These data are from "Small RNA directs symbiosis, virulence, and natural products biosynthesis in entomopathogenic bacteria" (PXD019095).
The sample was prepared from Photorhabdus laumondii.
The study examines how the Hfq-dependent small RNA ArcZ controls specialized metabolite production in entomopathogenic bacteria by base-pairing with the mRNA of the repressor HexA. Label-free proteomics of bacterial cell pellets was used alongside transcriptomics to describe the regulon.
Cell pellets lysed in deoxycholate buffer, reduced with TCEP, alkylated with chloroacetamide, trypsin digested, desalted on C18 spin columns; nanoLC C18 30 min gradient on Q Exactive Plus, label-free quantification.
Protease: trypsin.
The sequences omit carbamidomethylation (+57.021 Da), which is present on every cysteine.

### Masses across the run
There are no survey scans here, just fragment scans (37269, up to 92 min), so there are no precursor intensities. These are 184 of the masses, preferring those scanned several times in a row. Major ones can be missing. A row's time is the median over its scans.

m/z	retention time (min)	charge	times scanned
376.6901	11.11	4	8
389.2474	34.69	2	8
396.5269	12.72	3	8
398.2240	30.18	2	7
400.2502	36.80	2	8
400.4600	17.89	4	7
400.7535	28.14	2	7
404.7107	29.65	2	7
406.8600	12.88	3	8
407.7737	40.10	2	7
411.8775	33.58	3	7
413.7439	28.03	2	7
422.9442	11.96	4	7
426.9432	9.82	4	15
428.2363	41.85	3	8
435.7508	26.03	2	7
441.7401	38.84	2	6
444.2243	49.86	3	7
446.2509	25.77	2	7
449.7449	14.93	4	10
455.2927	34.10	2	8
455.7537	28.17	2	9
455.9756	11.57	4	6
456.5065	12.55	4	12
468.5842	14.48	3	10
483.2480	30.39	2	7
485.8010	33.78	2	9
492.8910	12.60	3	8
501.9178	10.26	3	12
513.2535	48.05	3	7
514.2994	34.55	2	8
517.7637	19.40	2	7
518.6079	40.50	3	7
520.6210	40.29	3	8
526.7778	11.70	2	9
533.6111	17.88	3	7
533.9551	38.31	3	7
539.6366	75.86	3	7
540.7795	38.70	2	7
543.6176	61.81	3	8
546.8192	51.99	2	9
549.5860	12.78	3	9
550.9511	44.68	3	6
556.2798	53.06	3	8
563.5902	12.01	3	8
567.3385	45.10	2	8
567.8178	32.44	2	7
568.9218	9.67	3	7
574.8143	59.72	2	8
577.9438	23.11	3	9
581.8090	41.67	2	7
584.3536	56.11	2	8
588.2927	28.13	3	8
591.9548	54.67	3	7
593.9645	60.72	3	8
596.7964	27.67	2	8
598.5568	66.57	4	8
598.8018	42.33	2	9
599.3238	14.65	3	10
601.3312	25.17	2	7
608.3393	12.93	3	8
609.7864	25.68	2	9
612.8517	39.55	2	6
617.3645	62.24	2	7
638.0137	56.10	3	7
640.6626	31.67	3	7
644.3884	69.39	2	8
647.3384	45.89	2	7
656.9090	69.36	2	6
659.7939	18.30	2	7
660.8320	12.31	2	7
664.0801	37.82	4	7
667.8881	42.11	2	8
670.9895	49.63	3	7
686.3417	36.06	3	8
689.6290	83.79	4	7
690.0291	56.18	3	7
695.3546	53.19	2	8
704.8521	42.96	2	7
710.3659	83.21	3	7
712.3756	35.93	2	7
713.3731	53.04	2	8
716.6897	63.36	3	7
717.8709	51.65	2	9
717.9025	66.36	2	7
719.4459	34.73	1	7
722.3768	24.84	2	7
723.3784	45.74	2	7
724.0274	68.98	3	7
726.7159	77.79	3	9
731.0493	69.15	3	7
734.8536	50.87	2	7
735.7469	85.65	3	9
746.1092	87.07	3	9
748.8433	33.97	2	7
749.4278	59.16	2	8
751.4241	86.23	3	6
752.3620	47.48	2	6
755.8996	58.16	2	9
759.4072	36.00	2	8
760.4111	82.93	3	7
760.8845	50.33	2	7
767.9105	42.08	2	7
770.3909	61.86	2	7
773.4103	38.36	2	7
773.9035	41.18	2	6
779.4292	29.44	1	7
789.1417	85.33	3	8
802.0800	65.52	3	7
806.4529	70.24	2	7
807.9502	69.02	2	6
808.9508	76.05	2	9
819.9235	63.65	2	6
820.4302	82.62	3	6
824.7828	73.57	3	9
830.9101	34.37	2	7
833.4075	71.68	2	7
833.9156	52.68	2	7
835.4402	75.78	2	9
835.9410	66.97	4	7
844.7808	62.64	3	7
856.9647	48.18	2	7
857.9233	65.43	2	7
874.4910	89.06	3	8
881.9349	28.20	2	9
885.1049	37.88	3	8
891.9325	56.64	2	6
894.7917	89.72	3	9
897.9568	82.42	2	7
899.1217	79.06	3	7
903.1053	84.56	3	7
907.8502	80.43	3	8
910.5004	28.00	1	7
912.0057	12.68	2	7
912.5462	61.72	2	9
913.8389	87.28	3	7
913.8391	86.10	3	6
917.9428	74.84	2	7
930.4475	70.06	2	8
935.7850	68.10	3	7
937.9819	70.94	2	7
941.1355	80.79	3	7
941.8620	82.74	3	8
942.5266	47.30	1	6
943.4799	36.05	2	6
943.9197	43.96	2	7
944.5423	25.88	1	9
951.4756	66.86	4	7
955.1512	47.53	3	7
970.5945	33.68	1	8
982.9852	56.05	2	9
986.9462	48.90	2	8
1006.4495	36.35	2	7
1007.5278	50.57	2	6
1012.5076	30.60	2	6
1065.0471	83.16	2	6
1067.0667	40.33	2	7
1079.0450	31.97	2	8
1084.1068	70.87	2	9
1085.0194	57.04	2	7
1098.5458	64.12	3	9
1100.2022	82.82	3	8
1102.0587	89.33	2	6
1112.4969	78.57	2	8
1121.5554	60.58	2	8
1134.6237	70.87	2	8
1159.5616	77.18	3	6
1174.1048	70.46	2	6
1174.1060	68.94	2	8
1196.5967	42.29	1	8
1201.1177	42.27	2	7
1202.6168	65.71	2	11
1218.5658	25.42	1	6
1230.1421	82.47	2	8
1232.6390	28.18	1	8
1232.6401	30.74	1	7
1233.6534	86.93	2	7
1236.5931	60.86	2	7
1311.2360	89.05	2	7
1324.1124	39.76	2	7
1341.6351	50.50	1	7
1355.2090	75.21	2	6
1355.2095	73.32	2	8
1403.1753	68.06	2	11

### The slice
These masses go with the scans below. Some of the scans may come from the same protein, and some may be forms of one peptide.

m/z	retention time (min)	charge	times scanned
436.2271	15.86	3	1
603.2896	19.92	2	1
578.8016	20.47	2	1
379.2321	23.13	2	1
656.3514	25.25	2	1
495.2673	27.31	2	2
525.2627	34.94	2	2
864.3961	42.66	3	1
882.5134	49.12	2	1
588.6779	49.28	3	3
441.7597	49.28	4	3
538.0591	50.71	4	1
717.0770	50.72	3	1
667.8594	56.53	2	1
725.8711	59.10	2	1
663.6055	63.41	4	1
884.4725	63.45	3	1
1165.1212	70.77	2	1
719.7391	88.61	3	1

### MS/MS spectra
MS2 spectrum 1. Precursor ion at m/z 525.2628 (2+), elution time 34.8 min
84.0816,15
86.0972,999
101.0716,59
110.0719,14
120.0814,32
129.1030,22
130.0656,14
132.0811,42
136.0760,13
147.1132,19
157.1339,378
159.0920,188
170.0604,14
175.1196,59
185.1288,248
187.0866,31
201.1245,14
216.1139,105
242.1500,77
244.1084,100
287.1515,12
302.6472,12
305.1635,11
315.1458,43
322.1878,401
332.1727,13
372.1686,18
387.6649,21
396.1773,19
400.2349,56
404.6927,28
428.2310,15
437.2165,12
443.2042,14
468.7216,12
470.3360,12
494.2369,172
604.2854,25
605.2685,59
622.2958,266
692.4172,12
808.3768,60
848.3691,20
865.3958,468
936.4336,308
First choice: IAGWQGDFR
Match confidence: confident
Lower-ranked matches: n/a
Protein: ABC transporter substrate-binding protein (GPY51_01635, A0A6L9JFS6)
Ion assignments:
ion	m/z
imm L/I	86.0972
y7+	865.3958
y2+	322.1878
a2+	157.1339
y8+	936.4336
y5+	622.2958
b2+	185.1288
imm W	159.0920
y4+	494.2369
internal GW-CO	216.1139
internal GW	244.1084
b3+	242.1500
y6+	808.3768
y5-NH3+	605.2685
y1+	175.1196
imm Q	101.0716
a4+	400.2349
internal WQ	315.1458
imm F	120.0814
y6++	404.6927
y5-H2O+	604.2854
y7-NH3+	848.3691
y6-NH3++	396.1773
internal GWQ	372.1686
b4+	428.2310
internal AGWQ	443.2042
y8++	468.7216
y3+	437.2165
internal WQ-CO	287.1515
y5-H2O++	302.6472
y2-NH3+	305.1635

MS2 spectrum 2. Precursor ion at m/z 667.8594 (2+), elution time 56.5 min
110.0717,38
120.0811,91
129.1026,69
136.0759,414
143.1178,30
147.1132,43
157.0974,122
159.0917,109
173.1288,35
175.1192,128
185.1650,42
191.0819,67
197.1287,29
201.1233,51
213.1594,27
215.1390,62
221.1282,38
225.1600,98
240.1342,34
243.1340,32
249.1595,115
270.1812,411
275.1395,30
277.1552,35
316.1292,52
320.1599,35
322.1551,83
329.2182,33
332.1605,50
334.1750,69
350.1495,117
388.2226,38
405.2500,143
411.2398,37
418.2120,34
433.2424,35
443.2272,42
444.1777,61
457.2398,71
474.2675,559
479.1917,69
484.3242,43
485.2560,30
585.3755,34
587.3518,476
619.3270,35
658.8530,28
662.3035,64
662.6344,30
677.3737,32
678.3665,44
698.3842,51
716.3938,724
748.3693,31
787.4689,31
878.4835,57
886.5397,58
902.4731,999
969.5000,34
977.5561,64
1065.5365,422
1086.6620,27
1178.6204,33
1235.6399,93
First choice: VGLYWELPTTR
Match confidence: confident
Lower-ranked matches: n/a
Protein: 4-hydroxyphenylacetate 3-monooxygenase (GPY51_19730, A0A6L9JS64)
Ion assignments:
ion	m/z
y7+	902.4731
y6+	716.3938
y4+	474.2675
y5+	587.3518
y8+	1065.5365
imm Y	136.0759
b3+	270.1812
a4+	405.2500
y1+	175.1192
b2+	157.0974
internal YW	350.1495
internal LY-CO	249.1595
imm W	159.0917
y10+	1235.6399
internal YW-CO	322.1551
y4-NH3+	457.2398
a2+	129.1026
internal YWE	479.1917
internal GLY	334.1750
internal EL-CO	215.1390
internal WE	316.1292
y6-H2O+	698.3842
y7-NH3++	443.2272
b5+	619.3270
b4+	433.2424
internal LY	277.1552
y9+	1178.6204
internal EL	243.1340
b6+	748.3693
parent-H2O++	658.8530

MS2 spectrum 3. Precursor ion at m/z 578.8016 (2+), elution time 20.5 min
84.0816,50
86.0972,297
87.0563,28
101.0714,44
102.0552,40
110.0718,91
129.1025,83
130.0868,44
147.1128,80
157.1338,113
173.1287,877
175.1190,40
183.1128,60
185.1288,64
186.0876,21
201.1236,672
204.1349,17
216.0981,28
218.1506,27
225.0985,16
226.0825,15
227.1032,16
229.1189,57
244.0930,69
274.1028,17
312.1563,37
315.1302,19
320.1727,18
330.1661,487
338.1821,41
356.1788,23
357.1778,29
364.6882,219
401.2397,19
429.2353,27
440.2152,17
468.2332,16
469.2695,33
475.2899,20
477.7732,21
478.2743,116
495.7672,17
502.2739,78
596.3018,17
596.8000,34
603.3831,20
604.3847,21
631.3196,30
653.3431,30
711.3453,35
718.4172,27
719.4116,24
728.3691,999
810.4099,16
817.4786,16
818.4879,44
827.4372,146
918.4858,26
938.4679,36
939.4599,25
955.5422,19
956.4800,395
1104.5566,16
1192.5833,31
First choice: TVEVPENVNR
Match confidence: confident
Lower-ranked matches: n/a
Protein: ABC transporter substrate-binding protein (GPY51_01635, A0A6L9JFS6)
Ion assignments:
ion	m/z
y6+	728.3691
a2+	173.1287
b2+	201.1236
b3+	330.1661
y8+	956.4800
y6++	364.6882
y7+	827.4372
y4+	502.2739
internal EN	244.0930
b2-H2O+	183.1128
internal VE	229.1189
y1+	175.1190
imm E	102.0552
b3-H2O+	312.1563
y8-H2O+	938.4679
y6-NH3+	711.3453
y5+	631.3196
imm N	87.0563
internal EN-CO	216.0981
b4+	429.2353
y8-NH3+	939.4599
y6-NH3++	356.1788
a4+	401.2397
internal VPEN	440.2152
internal PE	227.1032
y7-NH3+	810.4099
internal EN-H2O	226.0825

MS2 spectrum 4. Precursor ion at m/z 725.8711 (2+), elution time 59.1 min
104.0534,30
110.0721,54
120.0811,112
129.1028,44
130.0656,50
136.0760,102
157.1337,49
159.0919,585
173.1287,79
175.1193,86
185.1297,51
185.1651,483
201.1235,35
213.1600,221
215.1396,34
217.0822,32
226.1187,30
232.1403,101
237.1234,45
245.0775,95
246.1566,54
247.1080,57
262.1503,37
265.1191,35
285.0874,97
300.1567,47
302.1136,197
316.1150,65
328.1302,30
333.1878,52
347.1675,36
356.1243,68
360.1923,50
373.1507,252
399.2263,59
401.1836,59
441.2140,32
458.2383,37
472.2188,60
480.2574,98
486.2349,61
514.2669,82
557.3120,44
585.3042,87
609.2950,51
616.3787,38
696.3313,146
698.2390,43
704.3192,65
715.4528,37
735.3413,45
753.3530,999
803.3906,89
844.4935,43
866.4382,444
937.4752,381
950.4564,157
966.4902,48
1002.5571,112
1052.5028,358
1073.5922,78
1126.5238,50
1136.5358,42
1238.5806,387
First choice: LVWDAIGSEFASR
Match confidence: confident
Lower-ranked matches: n/a
Protein: 4-hydroxyphenylacetate 3-monooxygenase (GPY51_19730, A0A6L9JS64)
Ion assignments:
ion	m/z
y7+	753.3530
imm W	159.0919
a2+	185.1651
y8+	866.4382
y11+	1238.5806
y9+	937.4752
y10+	1052.5028
internal WDA	373.1507
b2+	213.1600
internal WD	302.1136
y6+	696.3313
imm F	120.0811
y4+	480.2574
b5+	585.3042
y1+	175.1193
b4+	514.2669
internal WDAI	486.2349
internal VWDA	472.2188
internal VWD	401.1836
y3+	333.1878
y5+	609.2950
internal AI	185.1297
internal AI-CO	157.1337
internal DAI	300.1567
y7-H2O+	735.3413
a5+	557.3120
y2+	262.1503
internal SE	217.0822

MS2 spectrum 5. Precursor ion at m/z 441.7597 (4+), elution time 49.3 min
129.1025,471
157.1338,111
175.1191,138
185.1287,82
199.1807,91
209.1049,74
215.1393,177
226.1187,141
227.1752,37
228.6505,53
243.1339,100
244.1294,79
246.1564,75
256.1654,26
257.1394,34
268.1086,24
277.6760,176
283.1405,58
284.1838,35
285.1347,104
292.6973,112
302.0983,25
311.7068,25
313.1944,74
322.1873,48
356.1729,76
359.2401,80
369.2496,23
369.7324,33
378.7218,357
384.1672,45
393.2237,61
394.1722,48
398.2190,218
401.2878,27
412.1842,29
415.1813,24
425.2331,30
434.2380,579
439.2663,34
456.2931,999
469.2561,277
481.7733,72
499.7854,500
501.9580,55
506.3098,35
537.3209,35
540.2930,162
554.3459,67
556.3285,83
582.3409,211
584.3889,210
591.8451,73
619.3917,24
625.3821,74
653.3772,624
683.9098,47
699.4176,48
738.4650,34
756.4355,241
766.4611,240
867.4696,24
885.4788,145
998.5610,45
First choice: LFHAIALLEGDKPLAR
Match confidence: confident
Lower-ranked matches: n/a
Protein: ABC transporter substrate-binding protein (GPY51_01635, A0A6L9JFS6)
Ion assignments:
ion	m/z
y4+	456.2931
b6+	653.3772
y8-H2O++	434.2380
y9++	499.7854
y7++	378.7218
b4+	469.2561
y7+	756.4355
b7+	766.4611
b3+	398.2190
b5+	582.3409
y5+	584.3889
internal LE-CO	215.1393
y8+	885.4788
y1+	175.1191
y5++	292.6973
internal AI-CO	157.1338
internal FH	285.1347
internal LE	243.1339
internal LL-CO	199.1807
y10++	556.3285
internal AI	185.1287
y3+	359.2401
internal DK	244.1294
internal FHA	356.1729
y2+	246.1564
internal HA	209.1049
a6+	625.3821
y11++	591.8451
a5+	554.3459
internal HAIA	393.2237
y14+++	501.9580
y4++	228.6505
internal HAI	322.1873
y6+	699.4176
y13++	683.9098
y9+	998.5610
internal LL	227.1752
y5-NH3++	284.1838
a7+	738.4650
y4-NH3+	439.2663
internal FH-CO	257.1394
internal AIA	256.1654
internal EGD	302.0983
y8-H2O+	867.4696
internal LEGD	415.1813
internal AIAL	369.2496

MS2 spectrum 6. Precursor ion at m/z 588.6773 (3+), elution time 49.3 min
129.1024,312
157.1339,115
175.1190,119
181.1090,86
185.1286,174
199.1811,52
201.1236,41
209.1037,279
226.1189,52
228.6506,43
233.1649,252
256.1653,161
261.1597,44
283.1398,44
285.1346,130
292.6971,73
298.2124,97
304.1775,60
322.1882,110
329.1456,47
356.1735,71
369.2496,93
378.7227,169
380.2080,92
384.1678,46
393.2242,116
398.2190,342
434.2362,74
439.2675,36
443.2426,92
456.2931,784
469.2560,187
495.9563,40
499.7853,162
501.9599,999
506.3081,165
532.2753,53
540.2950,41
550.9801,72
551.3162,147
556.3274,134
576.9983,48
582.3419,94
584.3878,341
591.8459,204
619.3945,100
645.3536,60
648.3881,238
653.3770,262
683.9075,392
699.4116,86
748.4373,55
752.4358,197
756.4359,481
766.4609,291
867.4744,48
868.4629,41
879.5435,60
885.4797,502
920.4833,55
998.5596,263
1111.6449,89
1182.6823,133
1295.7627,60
Same neutral mass as scan 5, at another charge and at about the same time. Recurring here: that scan's y7++, y8+, y9+, y9++, y10++, y11++, y13++ and y14+++.
First choice: LFHAIALLEGDKPLAR
Match confidence: confident
Lower-ranked matches: n/a
Protein: ABC transporter substrate-binding protein (GPY51_01635, A0A6L9JFS6)
Ion assignments:
ion	m/z
y14+++	501.9599
y4+	456.2931
y8+	885.4797
y7+	756.4359
y13++	683.9075
b3+	398.2190
y5+	584.3878
b7+	766.4609
internal HA	209.1037
y9+	998.5596
b6+	653.3770
a2+	233.1649
y12++	648.3881
y11++	591.8459
y14++	752.4358
b4+	469.2560
internal AI	185.1286
y7++	378.7227
y9++	499.7853
internal AIA	256.1653
y10++	556.3274
y11+	1182.6823
internal FH	285.1346
y1+	175.1190
internal HAIA	393.2242
internal AI-CO	157.1339
internal HAI	322.1882
internal IAL	298.2124
b5+	582.3419
internal AIAL	369.2496
y8++	443.2426
b3-H2O+	380.2080
y10+	1111.6449
internal HA-CO	181.1090
y6+	699.4116
y8-H2O++	434.2362
y5++	292.6971
y15+++	550.9801
internal FHA	356.1735
b8+	879.5435
y12+	1295.7627
y8-H2O+	867.4744
b2+	261.1597
y4++	228.6506
y8-H2O+ 13C	868.4629
y4-NH3+	439.2675

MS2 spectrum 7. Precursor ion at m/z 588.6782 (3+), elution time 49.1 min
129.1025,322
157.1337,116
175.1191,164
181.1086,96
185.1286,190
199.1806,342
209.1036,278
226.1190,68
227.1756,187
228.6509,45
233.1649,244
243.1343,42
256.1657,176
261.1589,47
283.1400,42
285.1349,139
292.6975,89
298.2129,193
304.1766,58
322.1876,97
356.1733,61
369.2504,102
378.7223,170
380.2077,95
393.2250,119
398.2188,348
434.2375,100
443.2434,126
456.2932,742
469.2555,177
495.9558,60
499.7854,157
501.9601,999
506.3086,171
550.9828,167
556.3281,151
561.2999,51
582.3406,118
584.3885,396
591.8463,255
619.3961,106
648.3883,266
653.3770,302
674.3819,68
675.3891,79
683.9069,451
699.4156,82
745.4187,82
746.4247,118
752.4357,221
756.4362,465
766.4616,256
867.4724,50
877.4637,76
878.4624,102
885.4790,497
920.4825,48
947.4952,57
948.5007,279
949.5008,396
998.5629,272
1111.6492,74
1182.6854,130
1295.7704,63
The same precursor as scan 6 and at about the same time. Shared peaks include that scan's y11+, y11++, y12+, y12++, y13++, y14++, y14+++ and y15+++.
First choice: LFHAIALLEGDKPLAR
Match confidence: confident
Lower-ranked matches: n/a
Protein: ABC transporter substrate-binding protein (GPY51_01635, A0A6L9JFS6)
Ion assignments:
ion	m/z
y14+++	501.9601
y4+	456.2932
y8+	885.4790
y7+	756.4362
y13++	683.9069
y5+	584.3885
b3+	398.2188
b6+	653.3770
internal HA	209.1036
y9+	998.5629
y12++	648.3883
b7+	766.4616
y11++	591.8463
a2+	233.1649
y14++	752.4357
internal AI	185.1286
b4+	469.2555
internal AIA	256.1657
y7++	378.7223
y15+++	550.9828
y1+	175.1191
y9++	499.7854
y10++	556.3281
internal FH	285.1349
y11+	1182.6854
y8++	443.2434
internal HAIA	393.2250
b5+	582.3406
internal AI-CO	157.1337
internal AIAL	369.2504
y8-H2O++	434.2375
internal HAI	322.1876
internal HA-CO	181.1086
b3-H2O+	380.2077
y5++	292.6975
y6+	699.4156
y13-NH3++	675.3891
y10+	1111.6492
y12+	1295.7704
internal FHA	356.1733
y8-H2O+	867.4724
b2+	261.1589
y4++	228.6509
internal LE	243.1343
Likely also present: LIAMALESVAR, charge 2, m/z 587.34; its peaks: b2+ 227.1756, b3+ 298.2129, y5+ 561.2999, y6+ 674.3819, y7+ 745.4187, y9+ 947.4952

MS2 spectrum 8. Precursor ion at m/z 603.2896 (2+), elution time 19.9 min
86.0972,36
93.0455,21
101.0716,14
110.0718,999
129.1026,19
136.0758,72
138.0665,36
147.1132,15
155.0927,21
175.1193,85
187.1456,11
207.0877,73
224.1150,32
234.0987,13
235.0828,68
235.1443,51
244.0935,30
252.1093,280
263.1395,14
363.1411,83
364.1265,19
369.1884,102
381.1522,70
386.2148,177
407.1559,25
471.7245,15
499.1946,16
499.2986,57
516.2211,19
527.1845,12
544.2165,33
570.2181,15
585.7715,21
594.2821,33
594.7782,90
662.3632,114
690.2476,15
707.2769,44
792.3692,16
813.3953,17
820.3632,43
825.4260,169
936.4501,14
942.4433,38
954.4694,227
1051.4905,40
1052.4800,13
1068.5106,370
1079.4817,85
First choice: HNEYYIPNR
Match confidence: confident
Lower-ranked matches: n/a
Protein: 4-hydroxyphenylacetate 3-monooxygenase (GPY51_19730, A0A6L9JS64)
Ion assignments:
ion	m/z
imm H	110.0718
y8+	1068.5106
b2+	252.1093
y7+	954.4694
y3+	386.2148
y6+	825.4260
y5+	662.3632
y3-NH3+	369.1884
parent-NH3++	594.7782
y1+	175.1193
b3-H2O+	363.1411
imm Y	136.0758
b3+	381.1522
b2-NH3+	235.0828
y4+	499.2986
b5+	707.2769
b6+	820.3632
y8-NH3+	1051.4905
imm L/I	86.0972
b4+	544.2165
parent-H2O++	594.2821
a2+	224.1150
internal NE	244.0935
internal NEY	407.1559
a4+	516.2211
b3-NH3+	364.1265
a6+	792.3692
internal NEYY	570.2181
b5-NH3+	690.2476
y7-H2O+	936.4501
y8-NH3+ 13C	1052.4800
b2-H2O+	234.0987
b4-NH3+	527.1845

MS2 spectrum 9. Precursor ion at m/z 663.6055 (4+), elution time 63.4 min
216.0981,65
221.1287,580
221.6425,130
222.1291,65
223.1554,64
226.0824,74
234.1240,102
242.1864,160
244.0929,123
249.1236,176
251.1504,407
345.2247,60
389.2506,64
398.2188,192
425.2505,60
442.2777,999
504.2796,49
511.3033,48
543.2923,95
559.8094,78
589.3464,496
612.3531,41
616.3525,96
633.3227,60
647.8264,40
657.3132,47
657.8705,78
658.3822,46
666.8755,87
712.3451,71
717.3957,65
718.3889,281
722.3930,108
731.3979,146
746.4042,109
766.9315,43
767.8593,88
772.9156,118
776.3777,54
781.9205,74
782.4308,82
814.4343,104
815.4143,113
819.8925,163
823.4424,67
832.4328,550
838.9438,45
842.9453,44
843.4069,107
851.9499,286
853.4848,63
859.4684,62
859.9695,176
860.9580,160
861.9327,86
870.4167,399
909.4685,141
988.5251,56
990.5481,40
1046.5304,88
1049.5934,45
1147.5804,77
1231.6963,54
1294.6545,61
First choice: LHFLTGLAHQLTETTGVNEFPAVR
Match confidence: confident
Lower-ranked matches: n/a
Protein: 4-hydroxyphenylacetate 3-monooxygenase (GPY51_19730, A0A6L9JS64)
Ion assignments:
ion	m/z
y4+	442.2777
y7+	832.4328
y5+	589.3464
b2+	251.1504
b16-H2O++	851.9499
y6+	718.3889
b3+	398.2188
b16++	860.9580
b13++	731.3979
y4++	221.6425
internal NE	244.0929
b14-H2O++	772.9156
b13-H2O++	722.3930
b11++	616.3525
b12++	666.8755
b14++ 13C	782.4308
b10++	559.8094
b12-H2O++	657.8705
b14++	781.9205
internal NE-H2O	226.0824
b15-H2O++	823.4424
internal NE-CO	216.0981
a2+	223.1554
y3+	345.2247
y4-NH3+	425.2505
y9+	988.5251
b11+	1231.6963
b4+	511.3033
b12-H2O++ 13C	658.3822
b5+	612.3531
b9+	990.5481

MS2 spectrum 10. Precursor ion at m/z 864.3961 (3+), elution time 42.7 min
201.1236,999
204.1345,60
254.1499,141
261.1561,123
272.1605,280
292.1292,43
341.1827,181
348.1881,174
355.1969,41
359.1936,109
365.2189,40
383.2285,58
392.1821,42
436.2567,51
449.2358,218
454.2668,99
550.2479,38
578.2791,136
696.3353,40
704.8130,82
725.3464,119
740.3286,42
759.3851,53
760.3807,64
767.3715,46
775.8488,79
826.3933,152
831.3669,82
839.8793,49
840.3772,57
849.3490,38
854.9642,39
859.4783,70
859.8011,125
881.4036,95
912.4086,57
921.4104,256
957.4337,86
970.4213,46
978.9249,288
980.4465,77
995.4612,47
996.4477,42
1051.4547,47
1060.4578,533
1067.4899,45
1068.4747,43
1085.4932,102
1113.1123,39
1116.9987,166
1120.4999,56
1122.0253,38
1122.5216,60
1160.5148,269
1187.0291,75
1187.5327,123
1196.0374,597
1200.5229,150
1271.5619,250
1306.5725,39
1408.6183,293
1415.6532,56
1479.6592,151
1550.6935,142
First choice: TVASLYDYQAAHADQMTFETSGGK
Match confidence: confident
Lower-ranked matches: n/a
Protein: 4-hydroxyphenylacetate 3-monooxygenase (GPY51_19730, A0A6L9JS64)
Ion assignments:
ion	m/z
b2+	201.1236
y22++	1196.0374
y19++	1060.4578
y13+	1408.6183
y18++	978.9249
b3+	272.1605
y21++	1160.5148
y17++	921.4104
y12+	1271.5619
y5+	449.2358
b4-H2O+	341.1827
y4+	348.1881
y20++	1116.9987
y8+	826.3933
y14+	1479.6592
y11+	1200.5229
y15+	1550.6935
b3-H2O+	254.1499
y6+	578.2791
y3+	261.1561
y22-H2O++ 13C	1187.5327
y7+	725.3464
b4+	359.1936
y10+	1085.4932
b5-H2O+	454.2668
y9+	957.4337
y13++	704.8130
y16-NH3++	831.3669
y15++	775.8488
y22-H2O++	1187.0291
y2+	204.1345
y17-H2O++	912.4086
y16++ 13C	840.3772
y16++	839.8793
y19-H2O++	1051.4547
y10-H2O+	1067.4899
y10-NH3+	1068.4747
internal YQ	292.1292
internal LYD	392.1821
y14++	740.3286
b13++	696.3353

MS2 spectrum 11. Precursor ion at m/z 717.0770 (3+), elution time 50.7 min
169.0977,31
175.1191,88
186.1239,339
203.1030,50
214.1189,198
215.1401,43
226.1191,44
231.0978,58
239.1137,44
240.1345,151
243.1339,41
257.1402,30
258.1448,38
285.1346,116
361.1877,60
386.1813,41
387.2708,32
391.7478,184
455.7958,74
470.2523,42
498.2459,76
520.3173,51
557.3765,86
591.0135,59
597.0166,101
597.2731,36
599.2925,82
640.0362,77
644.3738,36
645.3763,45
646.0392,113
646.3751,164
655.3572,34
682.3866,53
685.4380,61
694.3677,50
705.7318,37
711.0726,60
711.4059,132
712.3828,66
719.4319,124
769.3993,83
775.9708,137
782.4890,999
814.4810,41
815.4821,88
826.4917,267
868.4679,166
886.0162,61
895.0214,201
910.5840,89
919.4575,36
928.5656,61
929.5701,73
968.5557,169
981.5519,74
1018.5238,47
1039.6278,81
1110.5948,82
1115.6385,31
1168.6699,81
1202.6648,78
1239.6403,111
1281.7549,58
First choice: NVFHTLGVLEEKPQGIIVR
Match confidence: confident
Lower-ranked matches: n/a
Protein: 4-hydroxyphenylacetate 3-monooxygenase (GPY51_19730, A0A6L9JS64)
Ion assignments:
ion	m/z
y7+	782.4890
a2+	186.1239
y15++	826.4917
y16++	895.0214
b2+	214.1189
y7++	391.7478
y17++	968.5557
b8+	868.4679
y17+++ 13C	646.3751
internal EK-H2O	240.1345
y14++	775.9708
parent-NH3+++	711.4059
y13++	719.4319
internal FH	285.1346
y17+++	646.0392
b11+	1239.6403
y16+++	597.0166
y8+	910.5840
y1+	175.1191
y5+	557.3765
b7+	769.3993
b5+	599.2925
b10+	1110.5948
y9+	1039.6278
y10+	1168.6699
b4+	498.2459
y8++	455.7958
b9+	981.5519
b6+	712.3828
y6+	685.4380
y16-H2O++	886.0162
parent-H2O+++	711.0726
b3+	361.1877
y11+	1281.7549
y9++	520.3173
b6-H2O+	694.3677
internal PQ	226.1191
internal HT	239.1137
internal TL	215.1401
a4+	470.2523
internal LE	243.1339
internal FHT	386.1813
internal EK	258.1448
y3+	387.2708
internal FH-CO	257.1402

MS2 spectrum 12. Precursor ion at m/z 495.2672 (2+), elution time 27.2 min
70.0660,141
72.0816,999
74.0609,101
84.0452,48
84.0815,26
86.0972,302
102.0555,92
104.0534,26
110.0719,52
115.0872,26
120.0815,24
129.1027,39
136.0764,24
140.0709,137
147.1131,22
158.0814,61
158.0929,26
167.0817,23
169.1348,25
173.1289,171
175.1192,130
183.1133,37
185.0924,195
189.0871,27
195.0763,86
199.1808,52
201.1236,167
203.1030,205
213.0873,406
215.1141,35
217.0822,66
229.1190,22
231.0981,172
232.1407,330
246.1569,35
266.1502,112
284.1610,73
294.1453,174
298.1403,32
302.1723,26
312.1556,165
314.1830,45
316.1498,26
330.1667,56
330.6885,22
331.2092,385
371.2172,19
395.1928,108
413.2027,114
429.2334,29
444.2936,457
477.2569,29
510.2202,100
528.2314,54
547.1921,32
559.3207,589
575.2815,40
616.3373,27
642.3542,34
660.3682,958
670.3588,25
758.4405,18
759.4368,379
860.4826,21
First choice: ETVTDIVGR
Match confidence: confident
Lower-ranked matches: n/a
Protein: ABC transporter substrate-binding protein (GPY51_01635, A0A6L9JFS6)
Ion assignments:
ion	m/z
imm V	72.0816
y6+	660.3682
y5+	559.3207
y4+	444.2936
b2-H2O+	213.0873
y3+	331.2092
y7+	759.4368
y2+	232.1407
imm L/I	86.0972
a2+	203.1030
b2+	231.0981
internal TV-CO	173.1289
internal TV	201.1236
b3-H2O+	312.1556
y1+	175.1192
b4-H2O+	413.2027
imm T	74.0609
a1+	102.0555
internal TD	217.0822
b3+	330.1667
b5-H2O+	528.2314
imm E-H2O	84.0452
y3-NH3+	314.1830
internal TV-H2O	183.1133
y2-NH3+	215.1141
y6-H2O+	642.3542
internal VTD-H2O	298.1403
internal VTDI	429.2334
internal TD-CO	189.0871
a3+	302.1723
y1-NH3+	158.0929
internal VTD	316.1498
y6++	330.6885
internal DI	229.1190
y8+	860.4826
y7-H2O++	371.2172

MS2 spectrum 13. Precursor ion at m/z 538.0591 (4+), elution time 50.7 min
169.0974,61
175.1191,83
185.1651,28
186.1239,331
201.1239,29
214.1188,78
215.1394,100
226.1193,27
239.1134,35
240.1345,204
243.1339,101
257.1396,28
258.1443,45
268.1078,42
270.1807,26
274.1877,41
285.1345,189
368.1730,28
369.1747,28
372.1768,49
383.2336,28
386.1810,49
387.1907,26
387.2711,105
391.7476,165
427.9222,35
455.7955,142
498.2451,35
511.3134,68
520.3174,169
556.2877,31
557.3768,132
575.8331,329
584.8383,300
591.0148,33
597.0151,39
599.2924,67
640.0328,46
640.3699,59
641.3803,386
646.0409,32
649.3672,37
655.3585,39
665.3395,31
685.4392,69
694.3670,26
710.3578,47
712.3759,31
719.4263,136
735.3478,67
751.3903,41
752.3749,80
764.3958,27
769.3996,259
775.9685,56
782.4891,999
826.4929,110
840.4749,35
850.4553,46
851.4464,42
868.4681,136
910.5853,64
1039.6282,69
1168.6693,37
The same neutral mass as scan 11, at another charge and at about the same time. Recurring here: that scan's y9+, y9++, y10+, y13++, y14++, y15++, y16+++ and y17+++.
First choice: NVFHTLGVLEEKPQGIIVR
Match confidence: confident
Lower-ranked matches: n/a
Protein: 4-hydroxyphenylacetate 3-monooxygenase (GPY51_19730, A0A6L9JS64)
Ion assignments:
ion	m/z
y7+	782.4891
y11++	641.3803
a2+	186.1239
y10-H2O++	575.8331
y10++	584.8383
b7+	769.3996
internal EK-H2O	240.1345
internal FH	285.1345
y9++	520.3174
y7++	391.7476
y8++	455.7955
b8+	868.4681
y13++	719.4263
y5+	557.3768
y15++	826.4929
y3+	387.2711
internal LE	243.1339
internal TL	215.1394
y1+	175.1191
b7-NH3+	752.3749
b2+	214.1188
y9+	1039.6282
y6+	685.4392
y9-H2O++	511.3134
b5+	599.2924
y8+	910.5853
y14++	775.9685
internal LEE	372.1768
internal FHT	386.1810
b8-H2O+	850.4553
internal EK	258.1443
b8-NH3+	851.4464
b7-H2O+	751.3903
y2+	274.1877
y16+++	597.0151
y10+	1168.6693
internal HT	239.1134
a8+	840.4749
y11+++	427.9222
b4+	498.2451
y17+++	646.0409
b6+	712.3759
internal EEK-H2O	369.1747
internal FHT-H2O	368.1730
internal FH-CO	257.1396
y7-NH3++	383.2336
internal PQ	226.1193
internal EEK	387.1907
internal LGV	270.1807
b6-H2O+	694.3670

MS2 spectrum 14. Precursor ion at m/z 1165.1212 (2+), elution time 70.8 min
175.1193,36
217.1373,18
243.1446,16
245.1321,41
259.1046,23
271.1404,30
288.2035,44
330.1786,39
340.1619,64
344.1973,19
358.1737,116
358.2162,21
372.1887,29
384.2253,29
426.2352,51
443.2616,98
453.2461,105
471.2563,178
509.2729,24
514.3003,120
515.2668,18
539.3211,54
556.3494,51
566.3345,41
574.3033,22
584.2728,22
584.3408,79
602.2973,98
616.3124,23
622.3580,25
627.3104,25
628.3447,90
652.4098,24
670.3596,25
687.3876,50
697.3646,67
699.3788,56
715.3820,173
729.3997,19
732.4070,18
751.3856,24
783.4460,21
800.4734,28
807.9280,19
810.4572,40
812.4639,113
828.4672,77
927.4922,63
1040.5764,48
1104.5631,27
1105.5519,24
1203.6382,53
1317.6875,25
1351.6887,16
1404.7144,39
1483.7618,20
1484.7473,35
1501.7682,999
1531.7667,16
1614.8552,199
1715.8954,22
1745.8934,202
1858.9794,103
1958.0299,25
First choice: LSGGGVIMLPSNYIDLANPEIR
Match confidence: confident
Lower-ranked matches: n/a
Protein: 4-hydroxyphenylacetate 3-monooxygenase (GPY51_19730, A0A6L9JS64)
Ion assignments:
ion	m/z
y13+	1501.7682
y15+	1745.8934
y14+	1614.8552
b6+	471.2563
b8+	715.3820
y4+	514.3003
y7+	812.4639
b6-H2O+	453.2461
y16+	1858.9794
a6+	443.2616
y5+	628.3447
b7+	584.3408
b9+	828.4672
b8-H2O+	697.3646
y8+	927.4922
y6+	699.3788
y10+	1203.6382
a7+	556.3494
a8+	687.3876
y9+	1040.5764
y2+	288.2035
internal IM	245.1321
b7-H2O+	566.3345
b9-H2O+	810.4572
y12+	1404.7144
y1+	175.1193
y13-NH3+	1484.7473
internal GGGV	271.1404
b5+	372.1887
a9+	800.4734
y17+	1958.0299
y11+	1317.6875
y13++	751.3856
internal SGGG	259.1046
internal IML	358.2162
y13-H2O+	1483.7618
y14++	807.9280
a5+	344.1973
internal IM-CO	217.1373

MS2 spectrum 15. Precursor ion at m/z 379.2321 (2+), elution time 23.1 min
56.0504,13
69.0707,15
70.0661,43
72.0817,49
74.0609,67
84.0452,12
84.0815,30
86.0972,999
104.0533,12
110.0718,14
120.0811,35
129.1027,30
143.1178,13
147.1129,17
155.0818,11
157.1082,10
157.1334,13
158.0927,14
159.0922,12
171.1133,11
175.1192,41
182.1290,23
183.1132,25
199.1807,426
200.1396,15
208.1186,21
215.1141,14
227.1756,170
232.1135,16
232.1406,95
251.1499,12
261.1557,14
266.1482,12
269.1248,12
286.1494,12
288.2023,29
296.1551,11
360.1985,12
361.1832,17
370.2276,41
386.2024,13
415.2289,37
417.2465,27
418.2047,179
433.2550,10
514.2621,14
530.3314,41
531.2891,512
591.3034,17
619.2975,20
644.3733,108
First choice: ILLGEGR
Match confidence: confident
Lower-ranked matches: n/a
Protein: ABC transporter substrate-binding protein (GPY51_01635, A0A6L9JFS6)
Ion assignments:
ion	m/z
imm L/I	86.0972
y5+	531.2891
a2+	199.1807
y4+	418.2047
b2+	227.1756
y6+	644.3733
y2+	232.1406
parent-H2O++	370.2276
y1+	175.1192
y3+	361.1832
y1-NH3+	158.0927
y5-NH3+	514.2621
y2-NH3+	215.1141
internal LG-CO	143.1178
imm E-H2O	84.0452
y5++	266.1482
internal LG	171.1133
y1-H2O+	157.1082

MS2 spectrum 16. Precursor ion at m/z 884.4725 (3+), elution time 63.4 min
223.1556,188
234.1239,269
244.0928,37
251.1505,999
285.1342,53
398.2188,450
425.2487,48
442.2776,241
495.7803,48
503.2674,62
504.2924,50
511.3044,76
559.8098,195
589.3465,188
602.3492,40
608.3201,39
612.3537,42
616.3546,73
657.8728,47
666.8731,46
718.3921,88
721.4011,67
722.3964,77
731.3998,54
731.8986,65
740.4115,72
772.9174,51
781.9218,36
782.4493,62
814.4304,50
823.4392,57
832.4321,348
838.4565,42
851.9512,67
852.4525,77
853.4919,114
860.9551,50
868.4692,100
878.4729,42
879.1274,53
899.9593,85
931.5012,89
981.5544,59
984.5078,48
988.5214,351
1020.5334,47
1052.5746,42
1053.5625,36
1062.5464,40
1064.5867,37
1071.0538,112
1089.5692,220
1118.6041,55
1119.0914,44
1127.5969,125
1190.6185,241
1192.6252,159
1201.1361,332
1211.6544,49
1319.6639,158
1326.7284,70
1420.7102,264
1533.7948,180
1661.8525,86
The same neutral mass as scan 9, at another charge and at about the same time. Shared peaks include that scan's b13++, b14++, b16++, y4+, y5+, y6+, y7+ and y9+.
First choice: LHFLTGLAHQLTETTGVNEFPAVR
Match confidence: confident
Lower-ranked matches: n/a
Protein: 4-hydroxyphenylacetate 3-monooxygenase (GPY51_19730, A0A6L9JS64)
Ion assignments:
ion	m/z
b2+	251.1505
b3+	398.2188
y9+	988.5214
y7+	832.4321
y22++	1201.1361
y13+	1420.7102
y11+	1190.6185
y4+	442.2776
y10+	1089.5692
b10++	559.8098
a2+	223.1556
y5+	589.3465
y14+	1533.7948
y22-NH3++	1192.6252
y12+	1319.6639
y21++	1127.5969
b8+	853.4919
y20++	1071.0538
y8+	931.5012
y6+	718.3921
y15+	1661.8525
y16++	899.9593
b13-H2O++	722.3964
b16-H2O++ 13C	852.4525
b4+	511.3044
b11++	616.3546
b16-H2O++	851.9512
b13++ 13C	731.8986
b15-H2O++	823.4392
b10+	1118.6041
b13++	731.3998
internal HF	285.1342
b14-H2O++	772.9174
b16++	860.9551
b9++	495.7803
y4-NH3+	425.2487
b12-H2O++	657.8728
y19++	1020.5334
b12++	666.8731
y21-NH3++	1119.0914
b5+	612.3537
parent-H2O+++	878.4729
y20-NH3++	1062.5464
internal NE	244.0928
b14++	781.9218

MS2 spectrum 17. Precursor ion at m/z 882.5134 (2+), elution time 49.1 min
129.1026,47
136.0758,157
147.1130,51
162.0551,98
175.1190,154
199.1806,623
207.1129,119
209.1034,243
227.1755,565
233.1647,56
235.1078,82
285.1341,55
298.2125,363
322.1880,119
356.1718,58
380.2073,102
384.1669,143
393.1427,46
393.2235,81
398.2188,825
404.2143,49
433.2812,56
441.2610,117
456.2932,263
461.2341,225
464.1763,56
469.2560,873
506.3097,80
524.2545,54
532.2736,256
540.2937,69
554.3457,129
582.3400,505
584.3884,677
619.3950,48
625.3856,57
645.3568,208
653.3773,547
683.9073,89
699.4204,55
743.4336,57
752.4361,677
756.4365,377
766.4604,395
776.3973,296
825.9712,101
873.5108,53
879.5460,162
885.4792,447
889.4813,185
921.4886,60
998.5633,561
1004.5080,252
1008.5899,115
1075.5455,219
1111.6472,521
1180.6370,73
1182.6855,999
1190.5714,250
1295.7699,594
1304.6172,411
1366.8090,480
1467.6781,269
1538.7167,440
Same neutral mass as scan 7, at another charge and at about the same time. Shared peaks include that scan's y7+, y8+, y9+, y10+, y11+, y12+, y13++ and y14++.
First choice: LFHAIALLEGDKPLAR
Match confidence: confident
Lower-ranked matches: n/a
Protein: ABC transporter substrate-binding protein (GPY51_01635, A0A6L9JFS6)
Ion assignments:
ion	m/z
y11+	1182.6855
b4+	469.2560
b3+	398.2188
y14++	752.4361
y5+	584.3884
y12+	1295.7699
y9+	998.5633
b6+	653.3773
y10+	1111.6472
b5+	582.3400
y13+	1366.8090
y8+	885.4792
b7+	766.4604
y7+	756.4365
y4+	456.2932
internal HA	209.1034
b8+	879.5460
y1+	175.1190
a5+	554.3457
internal HAI	322.1880
a4+	441.2610
b9+	1008.5899
b3-H2O+	380.2073
y15++	825.9712
y13++	683.9073
internal HAIA	393.2235
b11+	1180.6370
internal FHA	356.1718
a6+	625.3856
y14-H2O++	743.4336
a2+	233.1647
y6+	699.4204
internal FH	285.1341
parent-H2O++	873.5108
Likely also present: IIAYNDADIMLAGGAEK, charge 2, m/z 882.95; its peaks: y1+ 147.1130, b2+ 227.1755, b3+ 298.2125, y4+ 404.2143, y5+ 461.2341, y6+ 532.2736, y7+ 645.3568, y8+ 776.3973, y9+ 889.4813, y10+ 1004.5080, y11+ 1075.5455, y12+ 1190.5714, y13+ 1304.6172, y14+ 1467.6781, y15+ 1538.7167

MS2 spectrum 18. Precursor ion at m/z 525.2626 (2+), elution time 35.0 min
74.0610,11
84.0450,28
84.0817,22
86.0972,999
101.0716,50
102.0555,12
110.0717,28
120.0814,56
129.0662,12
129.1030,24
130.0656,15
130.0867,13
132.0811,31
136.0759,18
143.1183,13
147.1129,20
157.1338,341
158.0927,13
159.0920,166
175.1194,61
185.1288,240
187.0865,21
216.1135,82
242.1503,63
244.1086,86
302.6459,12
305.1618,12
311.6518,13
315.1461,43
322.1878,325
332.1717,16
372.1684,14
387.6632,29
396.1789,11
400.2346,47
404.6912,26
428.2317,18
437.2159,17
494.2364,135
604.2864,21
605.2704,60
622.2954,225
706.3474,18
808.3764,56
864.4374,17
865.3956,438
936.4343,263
The same precursor as scan 1 and at about the same time. Recurring here: that scan's y2+, y3+, y4+, y5+, y6+, y6++, y7+ and y8+.
First choice: IAGWQGDFR
Match confidence: confident
Lower-ranked matches: n/a
Protein: ABC transporter substrate-binding protein (GPY51_01635, A0A6L9JFS6)
Ion assignments:
ion	m/z
imm L/I	86.0972
y7+	865.3956
a2+	157.1338
y2+	322.1878
y8+	936.4343
b2+	185.1288
y5+	622.2954
imm W	159.0920
y4+	494.2364
internal GW	244.1086
internal GW-CO	216.1135
b3+	242.1503
y1+	175.1194
y5-NH3+	605.2704
imm F	120.0814
y6+	808.3764
imm Q	101.0716
a4+	400.2346
internal WQ	315.1461
imm Q-NH3	84.0450
y6++	404.6912
y5-H2O+	604.2864
b4+	428.2317
y3+	437.2159
internal GWQ	372.1684
y5++	311.6518
y1-NH3+	158.0927
y2-NH3+	305.1618
y5-H2O++	302.6459
internal AG	129.0662
y6-NH3++	396.1789

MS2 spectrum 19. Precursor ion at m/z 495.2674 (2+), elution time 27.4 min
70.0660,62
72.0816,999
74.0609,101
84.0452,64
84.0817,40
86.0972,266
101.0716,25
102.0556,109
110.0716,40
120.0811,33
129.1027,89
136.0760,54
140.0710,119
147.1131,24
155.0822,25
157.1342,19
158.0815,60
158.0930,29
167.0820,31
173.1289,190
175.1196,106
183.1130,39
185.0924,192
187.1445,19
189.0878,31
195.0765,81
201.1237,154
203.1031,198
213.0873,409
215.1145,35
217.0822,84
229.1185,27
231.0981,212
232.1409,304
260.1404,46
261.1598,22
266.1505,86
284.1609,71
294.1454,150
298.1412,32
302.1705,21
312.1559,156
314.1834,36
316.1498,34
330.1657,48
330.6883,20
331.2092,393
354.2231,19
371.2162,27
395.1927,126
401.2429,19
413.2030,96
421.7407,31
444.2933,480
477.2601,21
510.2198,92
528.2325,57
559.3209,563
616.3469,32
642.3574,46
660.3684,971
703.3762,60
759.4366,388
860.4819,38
The same precursor as scan 12 and at about the same time. Shared peaks include that scan's y2+, y3+, y4+, y5+, y6+, y6++, y7+ and y8+.
First choice: ETVTDIVGR
Match confidence: confident
Lower-ranked matches: n/a
Protein: ABC transporter substrate-binding protein (GPY51_01635, A0A6L9JFS6)
Ion assignments:
ion	m/z
imm V	72.0816
y6+	660.3684
y5+	559.3209
y4+	444.2933
b2-H2O+	213.0873
y3+	331.2092
y7+	759.4366
y2+	232.1409
imm L/I	86.0972
b2+	231.0981
a2+	203.1031
internal TV-CO	173.1289
b3-H2O+	312.1559
internal TV	201.1237
a1+	102.0556
y1+	175.1196
imm T	74.0609
b4-H2O+	413.2030
internal TD	217.0822
imm E-H2O	84.0452
b5-H2O+	528.2325
b3+	330.1657
y6-H2O+	642.3574
internal TV-H2O	183.1130
y8+	860.4819
y3-NH3+	314.1834
y2-NH3+	215.1145
internal VTD	316.1498
internal VTD-H2O	298.1412
internal TD-CO	189.0878
y8-H2O++	421.7407
y1-NH3+	158.0930
internal DI	229.1185
y7-H2O++	371.2162
a3+	302.1705
y6++	330.6883

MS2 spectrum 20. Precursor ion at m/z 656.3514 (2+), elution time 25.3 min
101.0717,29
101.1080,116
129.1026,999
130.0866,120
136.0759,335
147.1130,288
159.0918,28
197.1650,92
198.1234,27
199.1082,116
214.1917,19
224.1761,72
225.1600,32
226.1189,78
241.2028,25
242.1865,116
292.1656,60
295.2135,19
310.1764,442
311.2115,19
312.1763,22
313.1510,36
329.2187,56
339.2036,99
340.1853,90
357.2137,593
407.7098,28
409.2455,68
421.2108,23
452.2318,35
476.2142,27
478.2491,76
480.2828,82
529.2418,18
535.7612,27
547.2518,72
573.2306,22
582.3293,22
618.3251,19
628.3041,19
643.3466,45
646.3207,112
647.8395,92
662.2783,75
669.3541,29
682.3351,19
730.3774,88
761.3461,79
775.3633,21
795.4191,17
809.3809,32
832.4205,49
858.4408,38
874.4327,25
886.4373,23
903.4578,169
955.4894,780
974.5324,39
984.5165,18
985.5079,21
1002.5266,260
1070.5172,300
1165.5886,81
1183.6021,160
First choice: KLDPQSYAVYK
Match confidence: confident
Lower-ranked matches: n/a
Protein: ABC transporter substrate-binding protein (GPY51_01635, A0A6L9JFS6)
Ion assignments:
ion	m/z
y1-H2O+	129.1026
y8+	955.4894
b3+	357.2137
y2+	310.1764
imm Y	136.0759
y9+	1070.5172
y1+	147.1130
b9+	1002.5266
b8+	903.4578
y10+	1183.6021
y1-NH3+	130.0866
b2+	242.1865
a1+	101.1080
internal PQSYAV	646.3207
b3-H2O+	339.2036
parent-NH3++	647.8395
b3-NH3+	340.1853
y6+	730.3774
y4+	480.2828
b10+	1165.5886
internal PQ	226.1189
y8++	478.2491
b2-H2O+	224.1761
internal PQSYA	547.2518
y3+	409.2455
y2-H2O+	292.1656
a3+	329.2187
b7+	832.4205
y5+	643.3466
a9+	974.5324
y7+	858.4408
internal PQS	313.1510
b8++	452.2318
b2-NH3+	225.1600
imm Q	101.0717
b6+	669.3541
b7-H2O++	407.7098
y9++	535.7612
internal PQSY	476.2142
internal PQ-CO	198.1234
b8-NH3+	886.4373
y7-NH3++	421.2108
b5+	582.3293
b9-NH3+	985.5079
a2+	214.1917
b9-H2O+	984.5165

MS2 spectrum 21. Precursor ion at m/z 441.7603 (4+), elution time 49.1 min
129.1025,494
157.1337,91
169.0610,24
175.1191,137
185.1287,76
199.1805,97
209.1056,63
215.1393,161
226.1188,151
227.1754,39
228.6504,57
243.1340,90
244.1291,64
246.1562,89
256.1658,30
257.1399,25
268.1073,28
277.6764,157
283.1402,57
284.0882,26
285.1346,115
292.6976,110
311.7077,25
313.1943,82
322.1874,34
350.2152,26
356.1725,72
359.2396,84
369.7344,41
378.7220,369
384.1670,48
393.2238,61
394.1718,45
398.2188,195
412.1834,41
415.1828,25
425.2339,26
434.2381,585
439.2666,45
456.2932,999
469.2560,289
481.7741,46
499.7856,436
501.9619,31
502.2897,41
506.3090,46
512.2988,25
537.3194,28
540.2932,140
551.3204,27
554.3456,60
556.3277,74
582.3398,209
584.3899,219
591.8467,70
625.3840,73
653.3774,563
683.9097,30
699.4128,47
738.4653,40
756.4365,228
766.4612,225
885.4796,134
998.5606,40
Same neutral mass as scan 17, at another charge and at about the same time. Shared peaks include that scan's y1+, y4+, y5+, y6+, y7+, y8+, y9+ and y13++.
First choice: LFHAIALLEGDKPLAR
Match confidence: confident
Lower-ranked matches: n/a
Protein: ABC transporter substrate-binding protein (GPY51_01635, A0A6L9JFS6)
Ion assignments:
ion	m/z
y4+	456.2932
y8-H2O++	434.2381
b6+	653.3774
y9++	499.7856
y7++	378.7220
b4+	469.2560
y7+	756.4365
b7+	766.4612
y5+	584.3899
b5+	582.3398
b3+	398.2188
internal LE-CO	215.1393
y1+	175.1191
y8+	885.4796
internal FH	285.1346
y5++	292.6976
internal LL-CO	199.1805
internal AI-CO	157.1337
internal LE	243.1340
y2+	246.1562
y3+	359.2396
internal AI	185.1287
y10++	556.3277
a6+	625.3840
internal FHA	356.1725
y11++	591.8467
internal DK	244.1291
internal HA	209.1056
internal HAIA	393.2238
a5+	554.3456
y4++	228.6504
y6+	699.4128
y4-NH3+	439.2666
y14+++ 13C	502.2897
a7+	738.4653
y9+	998.5606
internal LL	227.1754
internal HAI	322.1874
y14+++	501.9619
y13++	683.9097
internal AIA	256.1658
y6++	350.2152
internal LEGD	415.1828
internal FH-CO	257.1399

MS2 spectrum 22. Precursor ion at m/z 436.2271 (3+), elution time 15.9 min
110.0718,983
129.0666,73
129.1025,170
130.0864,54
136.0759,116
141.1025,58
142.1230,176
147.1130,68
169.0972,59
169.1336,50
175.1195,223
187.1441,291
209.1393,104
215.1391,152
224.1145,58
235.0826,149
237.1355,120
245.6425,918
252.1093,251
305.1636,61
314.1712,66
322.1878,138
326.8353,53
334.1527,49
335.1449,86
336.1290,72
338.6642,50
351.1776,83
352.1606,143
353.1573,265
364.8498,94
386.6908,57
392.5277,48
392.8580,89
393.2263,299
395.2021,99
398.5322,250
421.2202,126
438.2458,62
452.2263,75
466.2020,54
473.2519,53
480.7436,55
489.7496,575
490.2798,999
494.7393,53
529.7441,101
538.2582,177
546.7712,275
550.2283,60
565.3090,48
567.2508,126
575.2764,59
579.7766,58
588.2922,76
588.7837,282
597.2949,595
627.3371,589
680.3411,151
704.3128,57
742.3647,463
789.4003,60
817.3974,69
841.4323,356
First choice: ITNHVDHPAFR
Match confidence: confident
Lower-ranked matches: n/a
Protein: 4-hydroxyphenylacetate 3-monooxygenase (GPY51_19730, A0A6L9JS64)
Ion assignments:
ion	m/z
y4+	490.2798
imm H	110.0718
y4++	245.6425
y10++	597.2949
y5+	627.3371
y8++	489.7496
y6+	742.3647
y7+	841.4323
y3+	393.2263
a2+	187.1441
y10-NH3++	588.7837
y9++	546.7712
internal TNH	353.1573
internal NH	252.1093
y10+++	398.5322
y1+	175.1195
y9-NH3++	538.2582
b2+	215.1391
b6+	680.3411
internal HVD	352.1606
y2+	322.1878
y7++	421.2202
internal HV	237.1355
internal HV-CO	209.1393
y9+++	364.8498
internal TNH-H2O	335.1449
internal NHV	351.1776
y10-H2O++	588.2922
internal TNHV	452.2263
b7+	817.3974
y5++	314.1712
y2-NH3+	305.1636
a7+	789.4003
internal PA	169.0972
internal PA-CO	141.1025
internal NH-CO	224.1145
y8-H2O++	480.7436
internal NHVD	466.2020
y8+++	326.8353
y4-NH3+	473.2519
b5+	565.3090

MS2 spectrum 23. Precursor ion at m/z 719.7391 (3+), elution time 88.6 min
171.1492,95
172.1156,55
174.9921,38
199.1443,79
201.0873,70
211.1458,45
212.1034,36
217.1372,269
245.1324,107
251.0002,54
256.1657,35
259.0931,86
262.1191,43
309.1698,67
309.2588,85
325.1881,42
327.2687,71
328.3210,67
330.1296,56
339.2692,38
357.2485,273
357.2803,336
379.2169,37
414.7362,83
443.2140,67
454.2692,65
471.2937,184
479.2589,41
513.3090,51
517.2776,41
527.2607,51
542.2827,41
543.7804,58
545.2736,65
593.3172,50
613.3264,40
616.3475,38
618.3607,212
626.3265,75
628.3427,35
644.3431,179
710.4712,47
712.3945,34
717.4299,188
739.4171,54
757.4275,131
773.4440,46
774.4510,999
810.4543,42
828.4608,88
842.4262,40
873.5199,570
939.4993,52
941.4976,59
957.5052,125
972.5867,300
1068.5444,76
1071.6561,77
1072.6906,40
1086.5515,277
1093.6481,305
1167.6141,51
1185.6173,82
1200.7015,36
First choice: MLGTAAVLAEEVVVGVFNPLK
Match confidence: confident
Lower-ranked matches: n/a
Protein: 4-hydroxyphenylacetate 3-monooxygenase (GPY51_19730, A0A6L9JS64)
Ion assignments:
ion	m/z
y7+	774.4510
y8+	873.5199
y9+	972.5867
b11+	1086.5515
y3+	357.2485
a2+	217.1372
y5+	618.3607
y6+	717.4299
y4+	471.2937
b7+	644.3431
b8+	757.4275
b10+	957.5052
b2+	245.1324
internal VV-CO	171.1492
b9+	828.4608
internal EE	259.0931
b12+	1185.6173
internal VV	199.1443
y10+	1071.6561
b11-H2O+	1068.5444
b7-H2O+	626.3265
internal AE	201.0873
internal LAEE	443.2140
b6+	545.2736
y4-NH3+	454.2692
internal AEE	330.1296
b8-H2O+	739.4171
b10-H2O+	939.4993
b6-H2O+	527.2607
b12-H2O+	1167.6141
internal PL	211.1458
internal FN	262.1191
internal NPL	325.1881
b9-H2O+	810.4543
a6+	517.2776
a7+	616.3475
y7-NH3++	379.2169
y11+	1200.7015
internal NP	212.1034
internal VVG	256.1657

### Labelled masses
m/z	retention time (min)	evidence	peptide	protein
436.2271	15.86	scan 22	ITNHVDHPAFR	4-hydroxyphenylacetate 3-monooxygenase (A0A6L9JS64)
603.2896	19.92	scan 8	HNEYYIPNR	4-hydroxyphenylacetate 3-monooxygenase (A0A6L9JS64)
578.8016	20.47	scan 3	TVEVPENVNR	ABC transporter substrate-binding protein (A0A6L9JFS6)
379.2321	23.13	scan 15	ILLGEGR	ABC transporter substrate-binding protein (A0A6L9JFS6)
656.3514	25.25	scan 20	KLDPQSYAVYK	ABC transporter substrate-binding protein (A0A6L9JFS6)
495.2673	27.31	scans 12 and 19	ETVTDIVGR	ABC transporter substrate-binding protein (A0A6L9JFS6)
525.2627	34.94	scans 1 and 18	IAGWQGDFR	ABC transporter substrate-binding protein (A0A6L9JFS6)
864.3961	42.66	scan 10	TVASLYDYQAAHADQMTFETSGGK	4-hydroxyphenylacetate 3-monooxygenase (A0A6L9JS64)
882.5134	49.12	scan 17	LFHAIALLEGDKPLAR	ABC transporter substrate-binding protein (A0A6L9JFS6)
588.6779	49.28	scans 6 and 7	LFHAIALLEGDKPLAR	ABC transporter substrate-binding protein (A0A6L9JFS6)
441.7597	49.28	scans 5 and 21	LFHAIALLEGDKPLAR	ABC transporter substrate-binding protein (A0A6L9JFS6)
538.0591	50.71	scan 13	NVFHTLGVLEEKPQGIIVR	4-hydroxyphenylacetate 3-monooxygenase (A0A6L9JS64)
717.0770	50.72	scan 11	NVFHTLGVLEEKPQGIIVR	4-hydroxyphenylacetate 3-monooxygenase (A0A6L9JS64)
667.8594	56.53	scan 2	VGLYWELPTTR	4-hydroxyphenylacetate 3-monooxygenase (A0A6L9JS64)
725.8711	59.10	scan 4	LVWDAIGSEFASR	4-hydroxyphenylacetate 3-monooxygenase (A0A6L9JS64)
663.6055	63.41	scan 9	LHFLTGLAHQLTETTGVNEFPAVR	4-hydroxyphenylacetate 3-monooxygenase (A0A6L9JS64)
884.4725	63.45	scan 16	LHFLTGLAHQLTETTGVNEFPAVR	4-hydroxyphenylacetate 3-monooxygenase (A0A6L9JS64)
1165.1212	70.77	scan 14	LSGGGVIMLPSNYIDLANPEIR	4-hydroxyphenylacetate 3-monooxygenase (A0A6L9JS64)
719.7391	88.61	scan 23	MLGTAAVLAEEVVVGVFNPLK	4-hydroxyphenylacetate 3-monooxygenase (A0A6L9JS64)

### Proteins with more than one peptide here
- Scans 1, 3, 5, 6, 7, 12, 15, 17, 18, 19, 20 and 21: 6 peptides of ABC transporter substrate-binding protein (GPY51_01635, A0A6L9JFS6). These scans cover residues 31-92 of its 377 residues.
- Scans 2, 4, 8, 9, 10, 11, 13, 14, 16, 22 and 23: 9 peptides of 4-hydroxyphenylacetate 3-monooxygenase (GPY51_19730, A0A6L9JS64). These scans cover residues 25-35, 40-63, 65-75, 163-181, 185-205, 301-324, 351-359, 383-404 and 427-439 of its 481 residues.